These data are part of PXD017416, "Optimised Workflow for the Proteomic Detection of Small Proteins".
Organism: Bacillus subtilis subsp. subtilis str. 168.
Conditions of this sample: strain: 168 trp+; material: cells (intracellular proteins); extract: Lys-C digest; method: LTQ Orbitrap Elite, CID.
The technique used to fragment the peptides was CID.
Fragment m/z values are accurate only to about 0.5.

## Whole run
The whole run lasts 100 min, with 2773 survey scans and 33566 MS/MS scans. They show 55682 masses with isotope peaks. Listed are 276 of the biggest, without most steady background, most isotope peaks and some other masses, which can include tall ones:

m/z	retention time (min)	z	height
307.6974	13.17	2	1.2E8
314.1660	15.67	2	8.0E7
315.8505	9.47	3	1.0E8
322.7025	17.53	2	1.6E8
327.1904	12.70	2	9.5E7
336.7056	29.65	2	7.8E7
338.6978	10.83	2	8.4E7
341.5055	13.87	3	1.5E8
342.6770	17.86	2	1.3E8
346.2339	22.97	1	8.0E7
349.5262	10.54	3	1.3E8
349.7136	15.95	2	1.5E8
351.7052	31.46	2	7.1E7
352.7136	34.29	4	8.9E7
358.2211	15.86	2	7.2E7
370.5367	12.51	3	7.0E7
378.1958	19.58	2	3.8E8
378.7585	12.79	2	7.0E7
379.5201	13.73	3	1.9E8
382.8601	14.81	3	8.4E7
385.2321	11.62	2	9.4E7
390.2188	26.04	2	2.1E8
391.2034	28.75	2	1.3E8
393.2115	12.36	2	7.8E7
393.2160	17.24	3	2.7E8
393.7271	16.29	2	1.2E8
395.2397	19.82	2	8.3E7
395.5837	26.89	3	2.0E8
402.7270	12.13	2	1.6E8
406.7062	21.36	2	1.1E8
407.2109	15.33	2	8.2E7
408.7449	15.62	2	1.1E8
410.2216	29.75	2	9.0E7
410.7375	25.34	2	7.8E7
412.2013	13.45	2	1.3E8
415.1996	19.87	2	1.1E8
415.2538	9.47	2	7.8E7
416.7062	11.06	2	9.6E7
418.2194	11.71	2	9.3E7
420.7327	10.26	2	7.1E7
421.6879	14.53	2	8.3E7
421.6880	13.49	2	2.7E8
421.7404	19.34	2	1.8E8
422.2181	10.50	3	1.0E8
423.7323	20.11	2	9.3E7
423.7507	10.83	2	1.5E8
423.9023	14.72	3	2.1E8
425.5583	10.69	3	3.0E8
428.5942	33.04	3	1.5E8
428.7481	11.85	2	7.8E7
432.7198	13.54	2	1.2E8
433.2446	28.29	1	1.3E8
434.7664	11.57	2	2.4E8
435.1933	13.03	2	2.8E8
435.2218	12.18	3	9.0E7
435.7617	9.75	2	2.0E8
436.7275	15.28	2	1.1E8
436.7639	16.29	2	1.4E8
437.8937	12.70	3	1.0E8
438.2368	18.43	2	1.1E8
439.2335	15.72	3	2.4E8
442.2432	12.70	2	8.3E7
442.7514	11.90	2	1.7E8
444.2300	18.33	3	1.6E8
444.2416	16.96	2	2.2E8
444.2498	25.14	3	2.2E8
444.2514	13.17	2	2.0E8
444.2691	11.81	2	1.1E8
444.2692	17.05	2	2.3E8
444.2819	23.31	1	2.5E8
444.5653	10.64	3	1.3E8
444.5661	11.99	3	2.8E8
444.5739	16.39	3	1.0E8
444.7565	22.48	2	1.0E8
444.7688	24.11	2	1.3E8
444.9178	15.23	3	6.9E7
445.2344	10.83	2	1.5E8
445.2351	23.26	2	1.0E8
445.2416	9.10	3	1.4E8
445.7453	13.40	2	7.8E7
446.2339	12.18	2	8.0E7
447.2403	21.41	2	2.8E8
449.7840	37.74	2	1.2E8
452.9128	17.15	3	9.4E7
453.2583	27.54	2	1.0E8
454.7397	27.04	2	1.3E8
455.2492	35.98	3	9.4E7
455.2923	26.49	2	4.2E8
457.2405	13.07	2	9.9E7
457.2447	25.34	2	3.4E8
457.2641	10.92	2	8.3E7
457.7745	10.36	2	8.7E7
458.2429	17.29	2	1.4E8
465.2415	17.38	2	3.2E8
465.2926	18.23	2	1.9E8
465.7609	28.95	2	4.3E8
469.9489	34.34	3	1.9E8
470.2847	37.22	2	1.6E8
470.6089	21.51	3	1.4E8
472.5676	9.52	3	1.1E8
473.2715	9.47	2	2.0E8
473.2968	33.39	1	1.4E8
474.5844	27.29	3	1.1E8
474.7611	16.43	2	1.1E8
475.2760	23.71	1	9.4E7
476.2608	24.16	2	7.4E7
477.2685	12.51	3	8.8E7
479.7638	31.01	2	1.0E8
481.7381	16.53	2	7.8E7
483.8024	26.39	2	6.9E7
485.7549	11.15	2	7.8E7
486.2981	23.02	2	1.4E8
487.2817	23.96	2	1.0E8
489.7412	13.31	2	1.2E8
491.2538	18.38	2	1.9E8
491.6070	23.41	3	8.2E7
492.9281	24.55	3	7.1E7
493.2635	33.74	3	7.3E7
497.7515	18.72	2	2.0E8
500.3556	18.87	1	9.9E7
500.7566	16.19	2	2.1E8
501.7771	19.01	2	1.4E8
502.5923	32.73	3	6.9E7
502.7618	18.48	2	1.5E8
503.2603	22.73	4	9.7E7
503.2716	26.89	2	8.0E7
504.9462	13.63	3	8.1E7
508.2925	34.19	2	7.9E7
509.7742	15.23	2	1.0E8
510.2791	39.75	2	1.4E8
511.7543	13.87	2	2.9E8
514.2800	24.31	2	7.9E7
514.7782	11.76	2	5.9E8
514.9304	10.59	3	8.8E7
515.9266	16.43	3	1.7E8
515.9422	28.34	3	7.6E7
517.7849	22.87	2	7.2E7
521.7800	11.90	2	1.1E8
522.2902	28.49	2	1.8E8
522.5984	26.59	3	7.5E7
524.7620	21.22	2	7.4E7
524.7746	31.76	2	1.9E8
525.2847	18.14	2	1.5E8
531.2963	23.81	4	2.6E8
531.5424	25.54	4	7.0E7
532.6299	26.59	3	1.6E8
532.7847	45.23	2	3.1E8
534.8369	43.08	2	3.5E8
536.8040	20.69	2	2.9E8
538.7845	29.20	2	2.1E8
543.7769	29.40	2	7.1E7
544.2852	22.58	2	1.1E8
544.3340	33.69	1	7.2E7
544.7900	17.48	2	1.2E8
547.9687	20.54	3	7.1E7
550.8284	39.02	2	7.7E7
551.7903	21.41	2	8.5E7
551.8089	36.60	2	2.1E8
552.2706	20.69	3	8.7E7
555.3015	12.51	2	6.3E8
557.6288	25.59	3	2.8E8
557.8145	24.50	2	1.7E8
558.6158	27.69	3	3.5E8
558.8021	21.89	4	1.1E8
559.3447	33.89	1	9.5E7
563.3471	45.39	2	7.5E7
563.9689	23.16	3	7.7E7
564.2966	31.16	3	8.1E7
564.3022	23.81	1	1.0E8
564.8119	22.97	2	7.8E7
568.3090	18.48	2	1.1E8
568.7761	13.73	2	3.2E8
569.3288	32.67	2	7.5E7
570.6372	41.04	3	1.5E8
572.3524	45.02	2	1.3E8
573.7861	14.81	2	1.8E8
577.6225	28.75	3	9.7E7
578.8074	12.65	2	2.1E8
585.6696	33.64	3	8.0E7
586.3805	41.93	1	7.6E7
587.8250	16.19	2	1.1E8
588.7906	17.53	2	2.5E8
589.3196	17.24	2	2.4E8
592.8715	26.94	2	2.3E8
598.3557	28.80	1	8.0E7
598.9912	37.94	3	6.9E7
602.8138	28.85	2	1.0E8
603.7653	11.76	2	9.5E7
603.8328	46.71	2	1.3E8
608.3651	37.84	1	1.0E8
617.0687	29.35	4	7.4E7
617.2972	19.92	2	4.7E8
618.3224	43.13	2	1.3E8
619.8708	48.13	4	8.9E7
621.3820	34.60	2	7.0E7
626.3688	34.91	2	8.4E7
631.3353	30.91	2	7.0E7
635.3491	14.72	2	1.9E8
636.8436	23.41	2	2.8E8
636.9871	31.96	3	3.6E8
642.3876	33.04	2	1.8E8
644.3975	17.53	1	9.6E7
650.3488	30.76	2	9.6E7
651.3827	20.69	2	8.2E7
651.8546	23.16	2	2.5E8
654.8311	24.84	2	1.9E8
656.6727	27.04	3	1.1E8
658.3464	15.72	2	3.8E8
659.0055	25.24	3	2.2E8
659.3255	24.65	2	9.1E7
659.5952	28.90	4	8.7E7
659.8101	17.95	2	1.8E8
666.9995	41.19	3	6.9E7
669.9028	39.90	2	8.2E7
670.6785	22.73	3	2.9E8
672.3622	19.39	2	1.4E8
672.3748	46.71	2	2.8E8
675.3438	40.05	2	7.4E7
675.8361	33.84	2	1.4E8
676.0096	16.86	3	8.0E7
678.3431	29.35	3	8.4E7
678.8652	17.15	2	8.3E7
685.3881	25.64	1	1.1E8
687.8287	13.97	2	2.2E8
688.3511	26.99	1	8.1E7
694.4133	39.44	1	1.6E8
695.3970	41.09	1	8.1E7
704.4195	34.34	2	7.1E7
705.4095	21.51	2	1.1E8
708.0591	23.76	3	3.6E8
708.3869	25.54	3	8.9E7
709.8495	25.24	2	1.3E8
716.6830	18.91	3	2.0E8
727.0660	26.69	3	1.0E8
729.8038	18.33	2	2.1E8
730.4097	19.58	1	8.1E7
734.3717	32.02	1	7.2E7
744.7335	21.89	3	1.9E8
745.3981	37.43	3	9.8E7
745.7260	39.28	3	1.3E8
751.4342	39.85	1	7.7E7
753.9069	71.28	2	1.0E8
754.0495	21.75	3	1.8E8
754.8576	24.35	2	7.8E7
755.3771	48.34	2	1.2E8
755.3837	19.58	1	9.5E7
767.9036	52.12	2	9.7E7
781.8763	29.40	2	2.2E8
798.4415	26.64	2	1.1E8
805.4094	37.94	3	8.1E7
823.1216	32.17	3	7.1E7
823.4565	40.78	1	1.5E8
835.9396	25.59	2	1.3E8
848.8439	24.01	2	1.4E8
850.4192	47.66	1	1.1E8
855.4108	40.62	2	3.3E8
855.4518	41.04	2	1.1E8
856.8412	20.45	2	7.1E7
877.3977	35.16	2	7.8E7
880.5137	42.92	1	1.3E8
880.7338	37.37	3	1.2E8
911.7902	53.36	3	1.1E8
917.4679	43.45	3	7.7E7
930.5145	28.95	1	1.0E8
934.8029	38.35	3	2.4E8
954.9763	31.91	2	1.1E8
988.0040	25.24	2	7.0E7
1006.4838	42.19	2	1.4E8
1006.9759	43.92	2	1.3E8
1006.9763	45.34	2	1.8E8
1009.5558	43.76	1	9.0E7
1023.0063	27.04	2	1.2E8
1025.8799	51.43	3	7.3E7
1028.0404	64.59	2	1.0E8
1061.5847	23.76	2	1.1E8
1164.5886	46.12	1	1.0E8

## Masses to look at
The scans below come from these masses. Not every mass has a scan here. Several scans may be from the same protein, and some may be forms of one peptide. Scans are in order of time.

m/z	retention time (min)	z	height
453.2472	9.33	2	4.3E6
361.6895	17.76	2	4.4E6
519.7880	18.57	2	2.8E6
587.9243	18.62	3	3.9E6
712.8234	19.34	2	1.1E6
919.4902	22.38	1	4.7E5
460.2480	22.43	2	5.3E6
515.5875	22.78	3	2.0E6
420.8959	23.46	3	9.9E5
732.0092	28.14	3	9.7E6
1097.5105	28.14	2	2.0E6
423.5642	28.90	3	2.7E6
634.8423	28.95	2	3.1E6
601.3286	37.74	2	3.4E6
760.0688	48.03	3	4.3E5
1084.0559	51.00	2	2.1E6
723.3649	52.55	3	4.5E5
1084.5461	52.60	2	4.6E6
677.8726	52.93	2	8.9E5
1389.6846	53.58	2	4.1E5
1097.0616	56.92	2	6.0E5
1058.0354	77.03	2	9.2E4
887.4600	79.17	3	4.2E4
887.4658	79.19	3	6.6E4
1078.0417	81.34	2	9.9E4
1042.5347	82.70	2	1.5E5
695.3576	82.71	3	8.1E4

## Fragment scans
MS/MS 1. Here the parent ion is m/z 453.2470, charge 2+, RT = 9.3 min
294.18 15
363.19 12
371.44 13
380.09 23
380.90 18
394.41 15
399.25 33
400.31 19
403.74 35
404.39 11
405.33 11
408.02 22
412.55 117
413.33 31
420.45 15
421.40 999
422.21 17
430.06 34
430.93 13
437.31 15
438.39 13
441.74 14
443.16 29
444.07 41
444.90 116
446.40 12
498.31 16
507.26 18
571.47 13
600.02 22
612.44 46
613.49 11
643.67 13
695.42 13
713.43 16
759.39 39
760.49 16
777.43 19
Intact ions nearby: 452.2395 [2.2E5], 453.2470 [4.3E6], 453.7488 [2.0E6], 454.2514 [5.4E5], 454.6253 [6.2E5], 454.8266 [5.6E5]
Putative peptide: RLEVNM[Oxidation]K 0.95
From: Adenylate kinase (adk, P16304)
Matched peaks: 399.25 -> b3, 612.44 -> b5, 613.49 -> b5 iso1, 759.39 -> b6, 760.49 -> b6 iso1

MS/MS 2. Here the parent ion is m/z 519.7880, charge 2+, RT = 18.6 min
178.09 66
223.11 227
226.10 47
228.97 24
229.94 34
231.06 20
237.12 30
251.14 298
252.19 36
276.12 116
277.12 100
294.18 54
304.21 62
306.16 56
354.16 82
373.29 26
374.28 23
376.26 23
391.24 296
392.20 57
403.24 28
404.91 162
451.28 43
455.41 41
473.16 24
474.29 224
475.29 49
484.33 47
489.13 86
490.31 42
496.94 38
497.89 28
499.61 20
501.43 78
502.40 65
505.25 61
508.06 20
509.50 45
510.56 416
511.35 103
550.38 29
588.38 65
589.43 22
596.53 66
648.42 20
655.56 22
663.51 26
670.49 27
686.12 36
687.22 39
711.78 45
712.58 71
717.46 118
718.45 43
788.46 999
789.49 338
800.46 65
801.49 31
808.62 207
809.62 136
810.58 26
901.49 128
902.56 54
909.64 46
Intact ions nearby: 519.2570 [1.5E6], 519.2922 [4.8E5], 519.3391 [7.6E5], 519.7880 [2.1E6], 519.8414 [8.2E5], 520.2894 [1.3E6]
Putative peptide: HIAEVLNSR 0.99
From: Lactate utilization protein A (lutA, O07020)
Matched peaks: 223.11 -> a2, 251.14 -> b2, 276.12 -> b5++, 294.18 -> a3, 304.21 -> b3-H2O, 376.26 -> y3, 451.28 -> b4, 510.56 -> precursor-H2O++, 550.38 -> b5, 588.38 -> y5, 589.43 -> y5 iso1, 663.51 -> b6, 717.46 -> y6, 718.45 -> y6 iso1, 788.46 -> y7, 789.49 -> y7 iso1, 901.49 -> y8, 902.56 -> y8 iso1

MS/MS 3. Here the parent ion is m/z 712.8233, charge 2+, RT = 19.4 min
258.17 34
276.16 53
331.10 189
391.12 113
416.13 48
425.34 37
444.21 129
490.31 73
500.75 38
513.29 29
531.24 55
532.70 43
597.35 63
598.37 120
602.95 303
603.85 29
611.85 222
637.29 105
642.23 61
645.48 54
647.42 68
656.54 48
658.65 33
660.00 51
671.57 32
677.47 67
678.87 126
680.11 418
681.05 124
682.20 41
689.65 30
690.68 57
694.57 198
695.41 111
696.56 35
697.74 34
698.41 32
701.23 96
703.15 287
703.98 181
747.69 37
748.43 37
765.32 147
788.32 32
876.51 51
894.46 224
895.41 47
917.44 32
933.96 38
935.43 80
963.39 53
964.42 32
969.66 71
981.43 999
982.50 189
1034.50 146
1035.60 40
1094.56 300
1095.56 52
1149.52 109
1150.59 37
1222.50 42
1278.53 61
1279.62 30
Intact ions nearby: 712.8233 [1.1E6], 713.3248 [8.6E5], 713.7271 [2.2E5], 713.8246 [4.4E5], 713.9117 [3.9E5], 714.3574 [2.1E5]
Putative peptide: MAQISEQM[Oxidation]VDEK 0.99
From: Lactate utilization protein A (lutA, O07020)
Matched peaks: 258.17 -> y2-H2O, 276.16 -> y2, 331.10 -> b3, 391.12 -> y3, 444.21 -> b4, 490.31 -> y4, 513.29 -> b5-H2O, 531.24 -> b5, 602.95 -> y10-H2O++, 611.85 -> y10++, 637.29 -> y5, 642.23 -> b6-H2O, 647.42 -> y11++, 748.43 -> y6-NH3, 765.32 -> y6, 788.32 -> b7, 894.46 -> y7, 895.41 -> y7 iso1, 917.44 -> b8-H2O, 935.43 -> b8, 963.39 -> y8-H2O, 981.43 -> y8, 982.50 -> y8 iso1, 1034.50 -> b9, 1035.60 -> b9 iso1, 1094.56 -> y9, 1095.56 -> y9 iso1, 1149.52 -> b10, 1150.59 -> b10 iso1, 1222.50 -> y10, 1278.53 -> b11, 1279.62 -> b11 iso1

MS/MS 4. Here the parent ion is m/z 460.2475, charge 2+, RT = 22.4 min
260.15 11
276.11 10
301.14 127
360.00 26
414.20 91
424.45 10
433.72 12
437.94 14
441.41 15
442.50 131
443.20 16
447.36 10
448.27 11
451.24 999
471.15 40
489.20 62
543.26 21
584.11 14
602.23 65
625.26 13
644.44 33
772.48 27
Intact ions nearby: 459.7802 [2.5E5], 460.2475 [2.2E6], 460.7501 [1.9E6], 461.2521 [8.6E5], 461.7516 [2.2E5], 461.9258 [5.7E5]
Putative peptide: QFTELPGK 0.99
From: Lactate utilization protein A (lutA, O07020)
Matched peaks: 276.11 -> b2, 301.14 -> y3, 360.00 -> b3-NH3, 414.20 -> y4, 451.24 -> precursor-H2O++, 489.20 -> b4-NH3, 543.26 -> y5, 602.23 -> b5-NH3, 644.44 -> y6

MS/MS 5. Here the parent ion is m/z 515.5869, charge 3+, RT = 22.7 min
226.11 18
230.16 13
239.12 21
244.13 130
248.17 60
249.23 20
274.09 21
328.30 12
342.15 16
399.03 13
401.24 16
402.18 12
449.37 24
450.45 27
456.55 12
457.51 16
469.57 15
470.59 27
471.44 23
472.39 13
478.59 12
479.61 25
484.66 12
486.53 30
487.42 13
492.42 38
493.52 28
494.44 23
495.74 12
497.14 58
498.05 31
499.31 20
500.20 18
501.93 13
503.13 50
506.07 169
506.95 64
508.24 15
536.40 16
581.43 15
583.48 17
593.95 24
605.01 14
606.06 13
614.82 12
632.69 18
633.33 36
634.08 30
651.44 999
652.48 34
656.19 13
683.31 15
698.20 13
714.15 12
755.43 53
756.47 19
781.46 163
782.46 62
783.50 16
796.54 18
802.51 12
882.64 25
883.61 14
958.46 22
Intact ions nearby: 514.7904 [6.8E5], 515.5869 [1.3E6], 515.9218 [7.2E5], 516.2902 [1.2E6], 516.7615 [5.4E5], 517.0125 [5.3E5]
Putative peptide: REYPHLFQDDPK 0.99
From: Lactate utilization protein A (lutA, O07020)
Matched peaks: 244.13 -> y2, 449.37 -> b3, 593.95 -> b9++, 651.44 -> b10++

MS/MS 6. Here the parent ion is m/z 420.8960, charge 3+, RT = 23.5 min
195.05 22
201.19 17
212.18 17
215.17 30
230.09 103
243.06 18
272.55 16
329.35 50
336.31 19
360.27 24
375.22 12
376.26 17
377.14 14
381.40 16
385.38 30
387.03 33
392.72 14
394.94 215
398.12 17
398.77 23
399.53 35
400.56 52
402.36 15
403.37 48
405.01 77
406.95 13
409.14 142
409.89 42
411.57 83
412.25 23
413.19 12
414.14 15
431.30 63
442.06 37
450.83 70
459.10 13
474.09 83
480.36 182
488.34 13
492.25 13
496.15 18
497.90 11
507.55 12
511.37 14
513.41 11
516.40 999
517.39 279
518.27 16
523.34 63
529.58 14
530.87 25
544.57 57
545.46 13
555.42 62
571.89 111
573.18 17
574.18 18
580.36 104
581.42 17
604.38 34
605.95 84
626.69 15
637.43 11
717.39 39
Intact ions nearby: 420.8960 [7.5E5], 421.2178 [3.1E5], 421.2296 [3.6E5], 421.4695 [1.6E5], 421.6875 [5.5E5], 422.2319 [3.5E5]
Putative peptide: TQMQDIIAGRK 0.99
From: PTS system glucose-specific EIICBA component (ptsG, P20166)
Matched peaks: 230.09 -> b2, 329.35 -> y6++, 360.27 -> y3, 387.03 -> y7++, 431.30 -> y4, 450.83 -> y8++, 516.40 -> y9++, 544.57 -> y5, 545.46 -> y5 iso1, 580.36 -> y10++, 604.38 -> b5, 717.39 -> b6

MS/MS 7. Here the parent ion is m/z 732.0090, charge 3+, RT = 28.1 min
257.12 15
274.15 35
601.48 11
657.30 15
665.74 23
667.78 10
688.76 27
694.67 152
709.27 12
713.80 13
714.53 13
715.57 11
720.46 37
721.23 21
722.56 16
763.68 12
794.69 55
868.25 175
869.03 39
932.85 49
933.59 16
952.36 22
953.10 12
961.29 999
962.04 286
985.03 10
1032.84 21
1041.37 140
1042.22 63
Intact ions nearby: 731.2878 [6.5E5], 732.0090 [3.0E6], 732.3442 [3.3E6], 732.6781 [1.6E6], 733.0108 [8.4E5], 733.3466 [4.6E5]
Putative peptide: LC[Carbamidomethyl]GEFEEQSTYSPYRTVK 0.45; or IC[Carbamidomethyl]GEFEEQSTYSPYRTVK 0.45
I/L variants: identical fragment masses.
From: UPF0223 protein YktA (yktA, Q45497)
Matched peaks (top candidate): 274.15 -> b2, 665.74 -> y11++, 694.67 -> y17+++, 794.69 -> y13++, 868.25 -> y14++, 932.85 -> y15++, 961.29 -> y16++, 1041.37 -> y17++

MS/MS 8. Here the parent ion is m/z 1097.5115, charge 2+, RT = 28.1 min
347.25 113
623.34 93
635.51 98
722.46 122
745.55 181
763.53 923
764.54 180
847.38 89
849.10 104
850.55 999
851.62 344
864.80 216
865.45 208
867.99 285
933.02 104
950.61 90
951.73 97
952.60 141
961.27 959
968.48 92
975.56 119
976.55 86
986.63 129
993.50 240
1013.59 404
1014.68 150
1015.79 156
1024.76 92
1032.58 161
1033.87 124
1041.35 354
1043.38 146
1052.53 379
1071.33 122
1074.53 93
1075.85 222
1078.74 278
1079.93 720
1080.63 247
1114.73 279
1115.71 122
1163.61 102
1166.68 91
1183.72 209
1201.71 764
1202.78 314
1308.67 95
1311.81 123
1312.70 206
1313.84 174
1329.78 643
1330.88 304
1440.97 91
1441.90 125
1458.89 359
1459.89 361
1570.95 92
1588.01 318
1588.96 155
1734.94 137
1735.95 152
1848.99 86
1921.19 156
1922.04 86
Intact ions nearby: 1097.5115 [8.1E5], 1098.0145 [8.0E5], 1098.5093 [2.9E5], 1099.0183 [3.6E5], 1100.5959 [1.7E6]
Putative peptide: LC[Carbamidomethyl]GEFEEQSTYSPYRTVK 0.50; or IC[Carbamidomethyl]GEFEEQSTYSPYRTVK 0.50
I/L variants: identical fragment masses.
From: UPF0223 protein YktA (yktA, Q45497)
Matched peaks (top candidate): 347.25 -> y3, 745.55 -> y6-H2O, 763.53 -> y6, 764.54 -> y6 iso1, 847.38 -> b7-H2O, 850.55 -> y7, 851.62 -> y7 iso1, 865.45 -> b7, 867.99 -> y14++, 961.27 -> y16++, 975.56 -> b8-H2O, 993.50 -> b8, 1013.59 -> y8, 1014.68 -> y8 iso1, 1024.76 -> b17++, 1041.35 -> y17++, 1080.63 -> b9, 1114.73 -> y9, 1115.71 -> y9 iso1, 1163.61 -> b10-H2O, 1183.72 -> y10-H2O, 1201.71 -> y10, 1202.78 -> y10 iso1, 1311.81 -> y11-H2O, 1312.70 -> y11-NH3, 1313.84 -> y11-NH3 iso1, 1329.78 -> y11, 1330.88 -> y11 iso1, 1458.89 -> y12, 1459.89 -> y12 iso1, 1588.01 -> y13, 1588.96 -> y13 iso1, 1734.94 -> y14, 1735.95 -> y14 iso1

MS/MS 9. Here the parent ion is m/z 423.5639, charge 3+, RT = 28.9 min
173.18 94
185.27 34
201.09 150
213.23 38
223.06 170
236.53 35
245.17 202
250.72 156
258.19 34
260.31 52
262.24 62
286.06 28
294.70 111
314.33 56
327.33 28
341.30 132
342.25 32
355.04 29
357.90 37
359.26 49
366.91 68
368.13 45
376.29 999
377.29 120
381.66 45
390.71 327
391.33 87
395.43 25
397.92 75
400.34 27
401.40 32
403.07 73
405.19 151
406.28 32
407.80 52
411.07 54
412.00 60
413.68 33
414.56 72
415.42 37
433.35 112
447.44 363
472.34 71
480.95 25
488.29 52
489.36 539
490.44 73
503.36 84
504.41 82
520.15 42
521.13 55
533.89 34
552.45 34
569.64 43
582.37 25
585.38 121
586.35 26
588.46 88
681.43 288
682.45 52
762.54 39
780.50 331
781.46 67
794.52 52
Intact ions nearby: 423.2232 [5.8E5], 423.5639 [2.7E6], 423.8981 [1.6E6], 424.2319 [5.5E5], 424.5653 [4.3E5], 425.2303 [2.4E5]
Against scan 2, this peptide measures about 230.11 Da heavier. Recurring here: scan 2's y3 and y5. Moved by the same mass: that scan's b4 to 681.43 (b6 here), b5 to 780.50 (b7 here).
Putative peptide: VMHIAEVLNSR 0.99
From: Lactate utilization protein A (lutA, O07020)
Matched peaks: 213.23 -> b2-H2O, 245.17 -> y2-NH3 or y4++, 262.24 -> y2, 294.70 -> y5++, 341.30 -> b6++, 376.29 -> y3, 377.29 -> y3 iso1, 390.71 -> b7++ or y10+++, 447.44 -> b8++, 472.34 -> y4-NH3, 489.36 -> y4, 490.44 -> y4 iso1, 552.45 -> b5, 585.38 -> y10++, 588.46 -> y5, 681.43 -> b6, 682.45 -> b6 iso1, 780.50 -> b7, 781.46 -> b7 iso1

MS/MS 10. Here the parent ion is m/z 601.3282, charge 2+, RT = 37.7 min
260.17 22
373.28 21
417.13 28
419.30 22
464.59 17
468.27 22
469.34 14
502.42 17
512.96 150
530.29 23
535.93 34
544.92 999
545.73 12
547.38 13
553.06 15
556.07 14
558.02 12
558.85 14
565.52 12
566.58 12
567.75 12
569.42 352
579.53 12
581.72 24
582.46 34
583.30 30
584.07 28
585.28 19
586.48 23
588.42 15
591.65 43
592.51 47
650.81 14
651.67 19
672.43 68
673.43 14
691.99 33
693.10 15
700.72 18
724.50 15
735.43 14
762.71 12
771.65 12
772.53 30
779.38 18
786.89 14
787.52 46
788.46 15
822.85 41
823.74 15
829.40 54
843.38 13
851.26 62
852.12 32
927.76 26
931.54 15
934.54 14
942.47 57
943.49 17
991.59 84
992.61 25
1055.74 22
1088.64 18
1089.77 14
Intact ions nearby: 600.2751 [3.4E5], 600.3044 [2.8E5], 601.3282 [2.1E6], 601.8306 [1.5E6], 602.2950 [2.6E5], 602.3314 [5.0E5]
Putative peptide: IPGM[Oxidation]DGIEILK 0.99
From: Sporulation initiation phosphotransferase F (spo0F, P06628)
Matched peaks: 260.17 -> y2, 373.28 -> y3, 530.29 -> b5, 544.92 -> y10++, 569.42 -> b6-H2O, 592.51 -> precursor-H2O++, 672.43 -> y6, 673.43 -> y6 iso1, 787.52 -> y7, 788.46 -> y7 iso1, 829.40 -> b8, 942.47 -> b9, 943.49 -> b9 iso1, 991.59 -> y9, 992.61 -> y9 iso1

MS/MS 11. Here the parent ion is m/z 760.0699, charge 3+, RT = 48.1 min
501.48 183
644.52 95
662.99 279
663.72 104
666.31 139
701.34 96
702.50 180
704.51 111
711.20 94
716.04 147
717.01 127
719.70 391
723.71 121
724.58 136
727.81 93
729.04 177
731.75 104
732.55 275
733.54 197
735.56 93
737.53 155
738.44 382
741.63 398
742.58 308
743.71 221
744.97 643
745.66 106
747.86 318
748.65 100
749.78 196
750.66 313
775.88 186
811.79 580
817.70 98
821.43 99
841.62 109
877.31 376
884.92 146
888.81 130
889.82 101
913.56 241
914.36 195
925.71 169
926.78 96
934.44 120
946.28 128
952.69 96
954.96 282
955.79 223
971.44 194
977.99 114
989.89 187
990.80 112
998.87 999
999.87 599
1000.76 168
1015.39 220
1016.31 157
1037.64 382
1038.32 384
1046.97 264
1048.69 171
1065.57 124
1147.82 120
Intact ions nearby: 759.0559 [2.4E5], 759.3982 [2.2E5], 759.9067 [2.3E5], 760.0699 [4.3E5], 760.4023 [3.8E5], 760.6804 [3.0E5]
Putative peptide: MM[Oxidation]GDGFAILPSEGIVVSPVRGK selected as M+2 0.55; or M[Oxidation]MGDGFAILPSEGIVVSPVRGK selected as M+2 0.45
The site of the modification is ambiguous.
From: PTS system glucose-specific EIICBA component (ptsG, P20166)
Matched peaks (top candidate): 662.99 -> y13++, 719.70 -> y14++, 775.88 -> y15++, 811.79 -> y16++, 817.70 -> b16++, 841.62 -> y8, 913.56 -> y18++, 934.44 -> b9-H2O, 1065.57 -> b21++

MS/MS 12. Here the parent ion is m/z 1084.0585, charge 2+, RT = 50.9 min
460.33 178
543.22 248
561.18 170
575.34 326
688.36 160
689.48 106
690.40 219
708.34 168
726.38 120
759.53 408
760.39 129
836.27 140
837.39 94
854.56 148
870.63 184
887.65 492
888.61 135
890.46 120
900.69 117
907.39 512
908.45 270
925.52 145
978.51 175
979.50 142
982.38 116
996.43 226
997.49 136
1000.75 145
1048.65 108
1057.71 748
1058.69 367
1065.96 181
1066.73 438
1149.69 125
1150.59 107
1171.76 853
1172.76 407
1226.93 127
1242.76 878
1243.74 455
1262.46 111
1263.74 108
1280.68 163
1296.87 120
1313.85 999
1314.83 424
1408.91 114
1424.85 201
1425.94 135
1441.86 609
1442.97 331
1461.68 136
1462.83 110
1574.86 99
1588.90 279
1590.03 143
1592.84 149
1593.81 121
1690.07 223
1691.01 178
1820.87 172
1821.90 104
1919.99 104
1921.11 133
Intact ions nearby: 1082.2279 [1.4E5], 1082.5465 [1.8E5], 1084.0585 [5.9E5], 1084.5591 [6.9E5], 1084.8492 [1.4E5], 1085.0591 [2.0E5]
Putative peptide: EGYQTFQAANGLQALDIVTK 0.99
From: Sporulation initiation phosphotransferase F (spo0F, P06628)
Matched peaks: 460.33 -> y4, 575.34 -> y5, 688.36 -> y6, 708.34 -> b6-H2O, 726.38 -> b6, 759.53 -> y7, 760.39 -> y7 iso1, 854.56 -> b7, 870.63 -> y8-NH3, 887.65 -> y8, 888.61 -> y8 iso1, 900.69 -> y17-H2O++, 907.39 -> b8-H2O, 925.52 -> b8, 978.51 -> b9-H2O, 996.43 -> b9, 997.49 -> b9 iso1, 1000.75 -> y9, 1057.71 -> y10, 1058.69 -> y10 iso1, 1171.76 -> y11, 1172.76 -> y11 iso1, 1242.76 -> y12, 1243.74 -> y12 iso1, 1280.68 -> b12, 1296.87 -> y13-NH3, 1313.85 -> y13, 1314.83 -> y13 iso1, 1424.85 -> y14-NH3, 1425.94 -> y14-NH3 iso1, 1441.86 -> y14, 1442.97 -> y14 iso1, 1461.68 -> b14-H2O, 1462.83 -> b14-H2O iso1, 1574.86 -> b15-H2O, 1588.90 -> y15, 1590.03 -> y15 iso1, 1592.84 -> b15, 1593.81 -> b15 iso1, 1690.07 -> y16, 1691.01 -> y16 iso1, 1820.87 -> b17, 1821.90 -> b17 iso1, 1919.99 -> b18, 1921.11 -> b18 iso1

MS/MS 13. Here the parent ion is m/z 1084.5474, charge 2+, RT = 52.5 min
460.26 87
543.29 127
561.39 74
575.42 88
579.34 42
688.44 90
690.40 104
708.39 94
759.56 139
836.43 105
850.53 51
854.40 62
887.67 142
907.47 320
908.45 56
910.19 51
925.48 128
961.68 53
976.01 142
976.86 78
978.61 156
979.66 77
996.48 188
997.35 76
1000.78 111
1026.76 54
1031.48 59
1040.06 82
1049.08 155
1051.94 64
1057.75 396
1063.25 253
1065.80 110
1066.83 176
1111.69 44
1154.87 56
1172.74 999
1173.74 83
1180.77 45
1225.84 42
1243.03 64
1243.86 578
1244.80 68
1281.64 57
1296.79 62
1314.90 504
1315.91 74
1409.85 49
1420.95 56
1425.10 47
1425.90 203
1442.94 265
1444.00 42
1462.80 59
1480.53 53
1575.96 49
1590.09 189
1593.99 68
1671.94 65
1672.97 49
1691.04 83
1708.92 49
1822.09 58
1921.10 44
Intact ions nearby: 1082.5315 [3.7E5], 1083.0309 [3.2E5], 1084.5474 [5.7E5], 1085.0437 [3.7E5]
Compared with scan 12, the neutral mass is about 0.98 Da heavier. Shared peaks include that scan's b8, b9, y5, y6, y7, y8, y9 and y10.
Putative peptide: EGYQTFQAAN[Deamidated]GLQALDIVTK 0.99
From: Sporulation initiation phosphotransferase F (spo0F, P06628)
Matched peaks: 460.26 -> b4-H2O, 561.39 -> b5-H2O, 575.42 -> y5, 579.34 -> b5, 688.44 -> y6, 708.39 -> b6-H2O, 759.56 -> y7, 836.43 -> b7-H2O, 854.40 -> b7, 887.67 -> y8, 907.47 -> b8-H2O, 910.19 -> y17++, 925.48 -> b8, 978.61 -> b9-H2O, 996.48 -> b9, 997.35 -> b9 iso1, 1000.78 -> y9, 1057.75 -> y10, 1111.69 -> b10, 1154.87 -> y11-H2O, 1172.74 -> y11, 1173.74 -> y11 iso1, 1225.84 -> y12-H2O, 1243.86 -> y12, 1244.80 -> y12 iso1, 1281.64 -> b12, 1296.79 -> y13-H2O, 1314.90 -> y13, 1315.91 -> y13 iso1, 1409.85 -> b13, 1425.90 -> y14-NH3, 1442.94 -> y14, 1444.00 -> y14 iso1, 1462.80 -> b14-H2O, 1575.96 -> b15-H2O, 1590.09 -> y15, 1593.99 -> b15, 1691.04 -> y16, 1708.92 -> b16, 1822.09 -> b17, 1921.10 -> b18

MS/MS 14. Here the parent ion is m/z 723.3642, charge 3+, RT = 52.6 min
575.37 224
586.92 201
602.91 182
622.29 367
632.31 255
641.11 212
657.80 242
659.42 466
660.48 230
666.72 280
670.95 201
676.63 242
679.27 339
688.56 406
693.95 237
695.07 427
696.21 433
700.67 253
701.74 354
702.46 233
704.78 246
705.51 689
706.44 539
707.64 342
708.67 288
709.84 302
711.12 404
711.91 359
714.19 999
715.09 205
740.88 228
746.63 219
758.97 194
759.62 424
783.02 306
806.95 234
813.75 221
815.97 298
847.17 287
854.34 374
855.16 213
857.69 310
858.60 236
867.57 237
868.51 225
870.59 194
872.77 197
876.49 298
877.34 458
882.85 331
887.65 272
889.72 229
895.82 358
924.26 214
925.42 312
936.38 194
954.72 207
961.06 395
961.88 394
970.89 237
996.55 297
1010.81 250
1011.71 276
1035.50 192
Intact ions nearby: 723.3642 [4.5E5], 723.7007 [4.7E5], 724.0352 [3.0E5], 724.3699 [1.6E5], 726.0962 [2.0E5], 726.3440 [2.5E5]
The same neutral mass as scan 13, at another charge and at about the same time. Recurring here: scan 13's b7, b8, b9, y5, y6, y7 and y8.
Putative peptide: EGYQTFQAAN[Deamidated]GLQALDIVTK 0.85
From: Sporulation initiation phosphotransferase F (spo0F, P06628)
Matched peaks: 575.37 -> y5, 586.92 -> y11++, 622.29 -> y12++, 688.56 -> y6, 705.51 -> b13++, 740.88 -> b14++, 759.62 -> y7, 854.34 -> b7, 887.65 -> y8, 925.42 -> b8, 961.06 -> b18++, 996.55 -> b9

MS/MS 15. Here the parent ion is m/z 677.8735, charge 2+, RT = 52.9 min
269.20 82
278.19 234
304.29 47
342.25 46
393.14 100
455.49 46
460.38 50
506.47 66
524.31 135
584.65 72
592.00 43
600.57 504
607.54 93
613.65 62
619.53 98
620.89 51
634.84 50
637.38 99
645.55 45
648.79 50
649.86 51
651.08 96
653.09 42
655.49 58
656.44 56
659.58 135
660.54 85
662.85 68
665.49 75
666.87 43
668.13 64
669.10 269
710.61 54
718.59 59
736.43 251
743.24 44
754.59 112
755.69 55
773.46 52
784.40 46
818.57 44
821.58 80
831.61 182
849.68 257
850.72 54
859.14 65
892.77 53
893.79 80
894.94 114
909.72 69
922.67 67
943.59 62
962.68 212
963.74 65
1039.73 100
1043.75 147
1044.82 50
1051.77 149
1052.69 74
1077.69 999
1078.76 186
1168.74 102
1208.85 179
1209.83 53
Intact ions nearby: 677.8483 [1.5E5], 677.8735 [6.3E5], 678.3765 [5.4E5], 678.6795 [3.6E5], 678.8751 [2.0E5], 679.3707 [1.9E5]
Putative peptide: [Delta:H(2)C(2)]-ERPDLVLLDMK 0.60
From: Sporulation initiation phosphotransferase F (spo0F, P06628), if the peptide is right
Matched peaks: 278.19 -> y2, 393.14 -> y3, 524.31 -> b4, 600.57 -> y10++, 619.53 -> y5, 637.38 -> b5, 669.10 -> precursor-H2O++, 736.43 -> b6, 821.58 -> a7, 831.61 -> y7, 849.68 -> b7, 850.72 -> b7 iso1, 962.68 -> b8, 963.74 -> b8 iso1, 1043.75 -> y9, 1044.82 -> y9 iso1, 1077.69 -> b9, 1078.76 -> b9 iso1, 1208.85 -> b10, 1209.83 -> b10 iso1

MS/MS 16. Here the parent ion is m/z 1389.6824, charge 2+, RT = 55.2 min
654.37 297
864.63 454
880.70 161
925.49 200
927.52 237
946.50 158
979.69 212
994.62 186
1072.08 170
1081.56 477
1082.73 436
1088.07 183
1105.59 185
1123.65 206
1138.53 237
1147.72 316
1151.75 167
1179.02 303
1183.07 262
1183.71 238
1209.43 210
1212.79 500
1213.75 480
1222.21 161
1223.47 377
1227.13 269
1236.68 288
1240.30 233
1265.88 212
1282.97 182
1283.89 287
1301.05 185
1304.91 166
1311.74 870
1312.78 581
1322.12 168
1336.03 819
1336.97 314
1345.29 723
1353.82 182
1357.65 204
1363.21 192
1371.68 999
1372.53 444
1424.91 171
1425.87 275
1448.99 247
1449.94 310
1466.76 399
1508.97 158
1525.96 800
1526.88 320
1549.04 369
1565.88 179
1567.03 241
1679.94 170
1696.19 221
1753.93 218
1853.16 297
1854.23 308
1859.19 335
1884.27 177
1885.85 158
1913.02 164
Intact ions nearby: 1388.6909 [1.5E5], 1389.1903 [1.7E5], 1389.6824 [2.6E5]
Putative peptide: no reliable match

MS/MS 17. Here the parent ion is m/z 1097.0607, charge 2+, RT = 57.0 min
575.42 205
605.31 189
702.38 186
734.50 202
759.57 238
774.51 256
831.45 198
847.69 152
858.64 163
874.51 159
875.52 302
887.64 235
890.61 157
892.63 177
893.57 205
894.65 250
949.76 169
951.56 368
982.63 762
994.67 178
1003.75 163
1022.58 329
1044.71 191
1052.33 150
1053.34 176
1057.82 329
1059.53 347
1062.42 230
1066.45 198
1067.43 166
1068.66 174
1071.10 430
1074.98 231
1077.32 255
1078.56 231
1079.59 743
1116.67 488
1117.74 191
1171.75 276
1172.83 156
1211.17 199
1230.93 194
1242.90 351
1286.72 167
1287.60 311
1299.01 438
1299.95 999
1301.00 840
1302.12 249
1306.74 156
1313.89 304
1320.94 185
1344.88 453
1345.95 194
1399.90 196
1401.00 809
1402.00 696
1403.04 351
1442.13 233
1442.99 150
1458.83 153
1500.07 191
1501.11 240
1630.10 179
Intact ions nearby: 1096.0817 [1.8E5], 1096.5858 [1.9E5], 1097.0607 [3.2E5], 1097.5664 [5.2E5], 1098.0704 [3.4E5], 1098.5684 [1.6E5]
Putative peptide: no reliable match

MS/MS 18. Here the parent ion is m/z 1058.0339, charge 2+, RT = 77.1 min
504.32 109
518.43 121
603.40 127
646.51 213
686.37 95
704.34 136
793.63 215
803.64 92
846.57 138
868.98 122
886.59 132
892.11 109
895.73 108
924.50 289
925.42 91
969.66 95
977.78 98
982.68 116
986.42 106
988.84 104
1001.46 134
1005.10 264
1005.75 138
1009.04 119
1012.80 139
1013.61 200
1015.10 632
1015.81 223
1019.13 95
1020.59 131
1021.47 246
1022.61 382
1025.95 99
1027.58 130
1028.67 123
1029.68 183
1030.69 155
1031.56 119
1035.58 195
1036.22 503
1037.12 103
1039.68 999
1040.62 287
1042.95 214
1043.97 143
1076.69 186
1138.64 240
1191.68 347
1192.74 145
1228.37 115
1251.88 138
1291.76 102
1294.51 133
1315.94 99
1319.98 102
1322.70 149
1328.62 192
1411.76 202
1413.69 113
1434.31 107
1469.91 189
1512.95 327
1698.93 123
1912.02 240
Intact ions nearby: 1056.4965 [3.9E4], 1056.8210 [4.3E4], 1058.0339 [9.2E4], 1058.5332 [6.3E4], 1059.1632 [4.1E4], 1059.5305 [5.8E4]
Putative peptide: [Carbamidomethyl]-VSLFVTC[Carbamidomethyl]LVDMFQTNVGK 0.75
From: Lactate utilization protein A (lutA, O07020), if the peptide is right
Matched peaks: 504.32 -> b4, 518.43 -> y5, 603.40 -> b5, 646.51 -> y6, 793.63 -> y7, 846.57 -> b7-H2O, 924.50 -> y8, 925.42 -> y8 iso1, 1022.61 -> y9-NH3, 1039.68 -> y9, 1040.62 -> y9 iso1, 1076.69 -> b9, 1138.64 -> y10, 1191.68 -> b10, 1192.74 -> b10 iso1, 1251.88 -> y11, 1322.70 -> b11, 1411.76 -> y12, 1469.91 -> b12, 1512.95 -> y13, 1698.93 -> b14, 1912.02 -> b16

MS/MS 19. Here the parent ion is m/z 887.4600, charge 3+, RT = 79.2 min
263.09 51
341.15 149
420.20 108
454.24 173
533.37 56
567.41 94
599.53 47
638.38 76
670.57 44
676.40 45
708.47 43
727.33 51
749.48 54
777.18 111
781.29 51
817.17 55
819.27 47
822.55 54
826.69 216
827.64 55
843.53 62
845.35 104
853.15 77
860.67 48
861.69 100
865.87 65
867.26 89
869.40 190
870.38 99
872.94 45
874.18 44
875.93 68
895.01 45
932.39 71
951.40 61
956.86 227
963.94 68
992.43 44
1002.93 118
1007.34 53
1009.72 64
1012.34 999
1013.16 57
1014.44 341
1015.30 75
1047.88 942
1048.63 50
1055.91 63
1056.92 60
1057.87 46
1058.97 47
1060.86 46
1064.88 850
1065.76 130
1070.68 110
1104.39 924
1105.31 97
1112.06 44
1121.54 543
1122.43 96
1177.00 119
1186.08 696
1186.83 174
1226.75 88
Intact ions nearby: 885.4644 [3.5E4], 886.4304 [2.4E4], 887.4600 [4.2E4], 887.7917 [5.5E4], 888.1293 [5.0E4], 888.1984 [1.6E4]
Putative peptide: [Delta:H(2)C(2)]-TYELTDFIVNVLGVEDVGATLHTK 0.70
From: Lactate utilization protein A (lutA, O07020), if the peptide is right
Matched peaks: 420.20 -> b3, 533.37 -> b4, 599.53 -> y5, 749.48 -> b6, 777.18 -> y15++, 826.69 -> y8 or y16++, 845.35 -> y23+++, 860.67 -> b15++, 956.86 -> y18++, 1009.72 -> b8, 1014.44 -> y19++, 1064.88 -> y20++, 1070.68 -> y10, 1121.54 -> y21++, 1177.00 -> y22-H2O++, 1186.08 -> y22++, 1226.75 -> y12

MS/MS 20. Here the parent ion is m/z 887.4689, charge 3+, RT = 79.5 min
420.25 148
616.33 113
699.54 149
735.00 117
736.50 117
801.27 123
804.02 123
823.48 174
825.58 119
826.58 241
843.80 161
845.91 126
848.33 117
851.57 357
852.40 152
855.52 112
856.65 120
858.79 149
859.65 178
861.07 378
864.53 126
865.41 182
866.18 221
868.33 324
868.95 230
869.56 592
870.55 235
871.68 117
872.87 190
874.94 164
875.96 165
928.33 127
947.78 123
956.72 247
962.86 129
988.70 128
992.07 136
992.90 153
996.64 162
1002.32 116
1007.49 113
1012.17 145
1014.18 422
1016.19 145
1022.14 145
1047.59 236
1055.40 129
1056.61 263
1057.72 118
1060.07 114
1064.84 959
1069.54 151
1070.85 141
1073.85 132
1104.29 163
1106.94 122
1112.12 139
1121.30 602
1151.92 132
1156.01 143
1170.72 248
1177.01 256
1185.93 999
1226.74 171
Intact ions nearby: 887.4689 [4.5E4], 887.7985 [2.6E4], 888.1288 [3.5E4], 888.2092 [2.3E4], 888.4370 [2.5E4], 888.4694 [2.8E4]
Putative peptide: [Delta:H(2)C(2)]-TYELTDFIVNVLGVEDVGATLHTK 0.25
From: Lactate utilization protein A (lutA, O07020), if the peptide is right
Matched peaks: 420.25 -> b3, 616.33 -> b5-H2O, 826.58 -> y8 or y16++, 851.57 -> b15-H2O++, 956.72 -> y18++, 1014.18 -> y19++, 1064.84 -> y20++, 1121.30 -> y21++, 1185.93 -> y22++, 1226.74 -> y12

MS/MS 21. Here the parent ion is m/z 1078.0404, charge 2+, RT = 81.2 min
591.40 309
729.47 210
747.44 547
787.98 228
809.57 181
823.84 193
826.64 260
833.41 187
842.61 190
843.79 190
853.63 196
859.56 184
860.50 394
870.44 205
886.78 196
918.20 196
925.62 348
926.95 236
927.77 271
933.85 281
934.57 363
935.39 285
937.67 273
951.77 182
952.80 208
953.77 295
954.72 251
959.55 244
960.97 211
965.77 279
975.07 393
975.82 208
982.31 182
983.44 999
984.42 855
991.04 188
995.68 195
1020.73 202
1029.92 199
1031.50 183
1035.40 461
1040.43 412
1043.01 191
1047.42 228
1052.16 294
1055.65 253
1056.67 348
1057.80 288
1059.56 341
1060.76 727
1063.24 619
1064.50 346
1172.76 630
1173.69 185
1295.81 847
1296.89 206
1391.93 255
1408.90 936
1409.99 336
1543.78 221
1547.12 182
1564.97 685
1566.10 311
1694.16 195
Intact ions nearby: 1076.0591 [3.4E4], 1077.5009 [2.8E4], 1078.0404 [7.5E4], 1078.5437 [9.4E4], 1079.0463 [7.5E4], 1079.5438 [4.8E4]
Putative peptide: TYELTDFIVNVLGVEDVGAT 0.90
From: Lactate utilization protein A (lutA, O07020)
Matched peaks: 591.40 -> y6, 729.47 -> y8-H2O, 747.44 -> y8, 842.61 -> a7 or y9-H2O, 860.50 -> y9, 870.44 -> b7, 959.55 -> y10, 1055.65 -> y11-H2O, 1172.76 -> y12, 1173.69 -> y12 iso1, 1295.81 -> b11, 1296.89 -> b11 iso1, 1391.93 -> b12-NH3, 1408.90 -> b12, 1409.99 -> b12 iso1, 1564.97 -> b14, 1566.10 -> b14 iso1

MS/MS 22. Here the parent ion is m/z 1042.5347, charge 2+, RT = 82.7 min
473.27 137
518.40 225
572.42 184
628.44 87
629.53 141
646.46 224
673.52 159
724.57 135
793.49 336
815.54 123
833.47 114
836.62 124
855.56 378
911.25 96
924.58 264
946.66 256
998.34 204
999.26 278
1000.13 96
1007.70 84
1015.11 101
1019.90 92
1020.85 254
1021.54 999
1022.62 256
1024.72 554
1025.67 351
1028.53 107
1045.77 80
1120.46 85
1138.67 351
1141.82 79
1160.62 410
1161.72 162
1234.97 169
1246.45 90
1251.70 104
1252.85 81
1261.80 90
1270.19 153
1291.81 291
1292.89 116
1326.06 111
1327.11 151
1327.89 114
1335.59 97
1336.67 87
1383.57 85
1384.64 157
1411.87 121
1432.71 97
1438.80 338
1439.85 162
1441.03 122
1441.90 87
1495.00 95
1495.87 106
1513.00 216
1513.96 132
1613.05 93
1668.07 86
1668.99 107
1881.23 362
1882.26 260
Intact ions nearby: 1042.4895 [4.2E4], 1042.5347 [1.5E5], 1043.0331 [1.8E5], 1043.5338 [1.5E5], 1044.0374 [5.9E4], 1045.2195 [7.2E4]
Putative peptide: [Delta:H(2)C(2)]-VSLFVTC[Carbamidomethyl]LVDMFQTNVGK 0.90
From: Lactate utilization protein A (lutA, O07020)
Matched peaks: 473.27 -> b4, 518.40 -> y5, 572.42 -> b5, 628.44 -> y6-H2O, 629.53 -> y6-NH3, 646.46 -> y6, 673.52 -> b6, 793.49 -> y7, 815.54 -> b7-H2O, 833.47 -> b7, 924.58 -> y8, 946.66 -> b8, 1021.54 -> y9-H2O, 1022.62 -> y9-H2O iso1, 1045.77 -> b9, 1138.67 -> y10, 1160.62 -> b10, 1161.72 -> b10 iso1, 1251.70 -> y11, 1252.85 -> y11 iso1, 1291.81 -> b11, 1292.89 -> b11 iso1, 1411.87 -> y12, 1438.80 -> b12, 1439.85 -> b12 iso1, 1881.23 -> b16, 1882.26 -> b16 iso1

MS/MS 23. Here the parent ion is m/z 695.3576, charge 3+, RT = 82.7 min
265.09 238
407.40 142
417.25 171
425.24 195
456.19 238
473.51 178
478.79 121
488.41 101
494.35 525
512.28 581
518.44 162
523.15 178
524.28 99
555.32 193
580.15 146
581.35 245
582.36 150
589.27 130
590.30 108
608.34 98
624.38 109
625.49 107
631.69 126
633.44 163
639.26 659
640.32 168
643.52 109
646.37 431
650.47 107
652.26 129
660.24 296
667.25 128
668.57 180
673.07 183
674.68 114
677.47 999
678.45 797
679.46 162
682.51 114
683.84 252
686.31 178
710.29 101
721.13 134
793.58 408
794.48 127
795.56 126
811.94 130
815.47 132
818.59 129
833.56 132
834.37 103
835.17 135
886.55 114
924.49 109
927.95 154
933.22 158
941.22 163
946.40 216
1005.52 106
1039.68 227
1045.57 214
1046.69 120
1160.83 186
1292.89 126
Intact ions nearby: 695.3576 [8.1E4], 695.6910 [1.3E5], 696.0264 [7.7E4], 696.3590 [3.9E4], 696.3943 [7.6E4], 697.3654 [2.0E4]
The same neutral mass as scan 22, in a different charge state and at about the same time. Shared peaks include that scan's b7, b8, b9, y5, y6, y7 and y8.
Putative peptide: [Delta:H(2)C(2)]-VSLFVTC[Carbamidomethyl]LVDMFQTNVGK 0.80
From: Lactate utilization protein A (lutA, O07020), if the peptide is right
Matched peaks: 417.25 -> y4, 518.44 -> y5, 646.37 -> y6, 793.58 -> y7, 794.48 -> y7 iso1, 815.47 -> b7-H2O, 833.56 -> b7, 924.49 -> y8, 941.22 -> b16++, 946.40 -> b8, 1039.68 -> y9, 1045.57 -> b9, 1046.69 -> b9 iso1

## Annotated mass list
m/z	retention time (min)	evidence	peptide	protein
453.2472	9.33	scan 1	RLEVNM[Oxidation]K	adk
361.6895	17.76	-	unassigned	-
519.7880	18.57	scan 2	HIAEVLNSR	lutA
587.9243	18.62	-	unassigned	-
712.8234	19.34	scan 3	MAQISEQM[Oxidation]VDEK	lutA
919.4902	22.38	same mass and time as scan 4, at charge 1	QFTELPGK	lutA
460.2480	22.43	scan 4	QFTELPGK	lutA
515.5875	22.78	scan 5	REYPHLFQDDPK	lutA
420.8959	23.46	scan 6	TQMQDIIAGRK	ptsG
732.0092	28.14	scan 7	LC[Carbamidomethyl]GEFEEQSTYSPYRTVK (I or L uncertain)	yktA
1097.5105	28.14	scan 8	LC[Carbamidomethyl]GEFEEQSTYSPYRTVK (I or L uncertain)	yktA
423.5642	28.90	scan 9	VMHIAEVLNSR	lutA
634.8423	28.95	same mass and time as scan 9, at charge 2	VMHIAEVLNSR	lutA
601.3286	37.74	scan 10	IPGM[Oxidation]DGIEILK	spo0F
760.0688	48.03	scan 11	MM[Oxidation]GDGFAILPSEGIVVSPVRGK selected as M+2 (site uncertain)	ptsG
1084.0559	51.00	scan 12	EGYQTFQAANGLQALDIVTK	spo0F
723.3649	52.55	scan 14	EGYQTFQAAN[Deamidated]GLQALDIVTK	spo0F
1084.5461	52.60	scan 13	EGYQTFQAAN[Deamidated]GLQALDIVTK	spo0F
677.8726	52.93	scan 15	[Delta:H(2)C(2)]-ERPDLVLLDMK (uncertain)	spo0F, if the peptide is right
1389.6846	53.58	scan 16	unassigned	-
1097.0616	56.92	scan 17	unassigned	-
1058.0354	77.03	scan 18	[Carbamidomethyl]-VSLFVTC[Carbamidomethyl]LVDMFQTNVGK (uncertain)	lutA, if the peptide is right
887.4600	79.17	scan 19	[Delta:H(2)C(2)]-TYELTDFIVNVLGVEDVGATLHTK (uncertain)	lutA, if the peptide is right
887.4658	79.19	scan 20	[Delta:H(2)C(2)]-TYELTDFIVNVLGVEDVGATLHTK (only a guess)	lutA, if the peptide is right
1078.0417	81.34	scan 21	TYELTDFIVNVLGVEDVGAT	lutA
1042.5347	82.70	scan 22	[Delta:H(2)C(2)]-VSLFVTC[Carbamidomethyl]LVDMFQTNVGK	lutA
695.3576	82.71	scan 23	[Delta:H(2)C(2)]-VSLFVTC[Carbamidomethyl]LVDMFQTNVGK (uncertain)	lutA, if the peptide is right

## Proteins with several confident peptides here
- Scans 2, 3, 4, 5, 9, 21 and 22: 7 peptides of Lactate utilization protein A (lutA, O07020). These scans cover residues 3-20, 84-95, 107-126, 160-167, 181-192 and 228-238 of its 238 residues. Scans 18, 19, 20 and 23 may belong here too.
- Scans 6 and 11: 2 peptides of PTS system glucose-specific EIICBA component (ptsG, P20166). These scans cover residues 508-518 and 575-596 of its 699 residues.
- Scans 10, 12, 13 and 14: 2 peptides of Sporulation initiation phosphotransferase F (spo0F, P06628). These scans cover residues 26-45 and 57-67 of its 124 residues. Scan 15 may belong here too.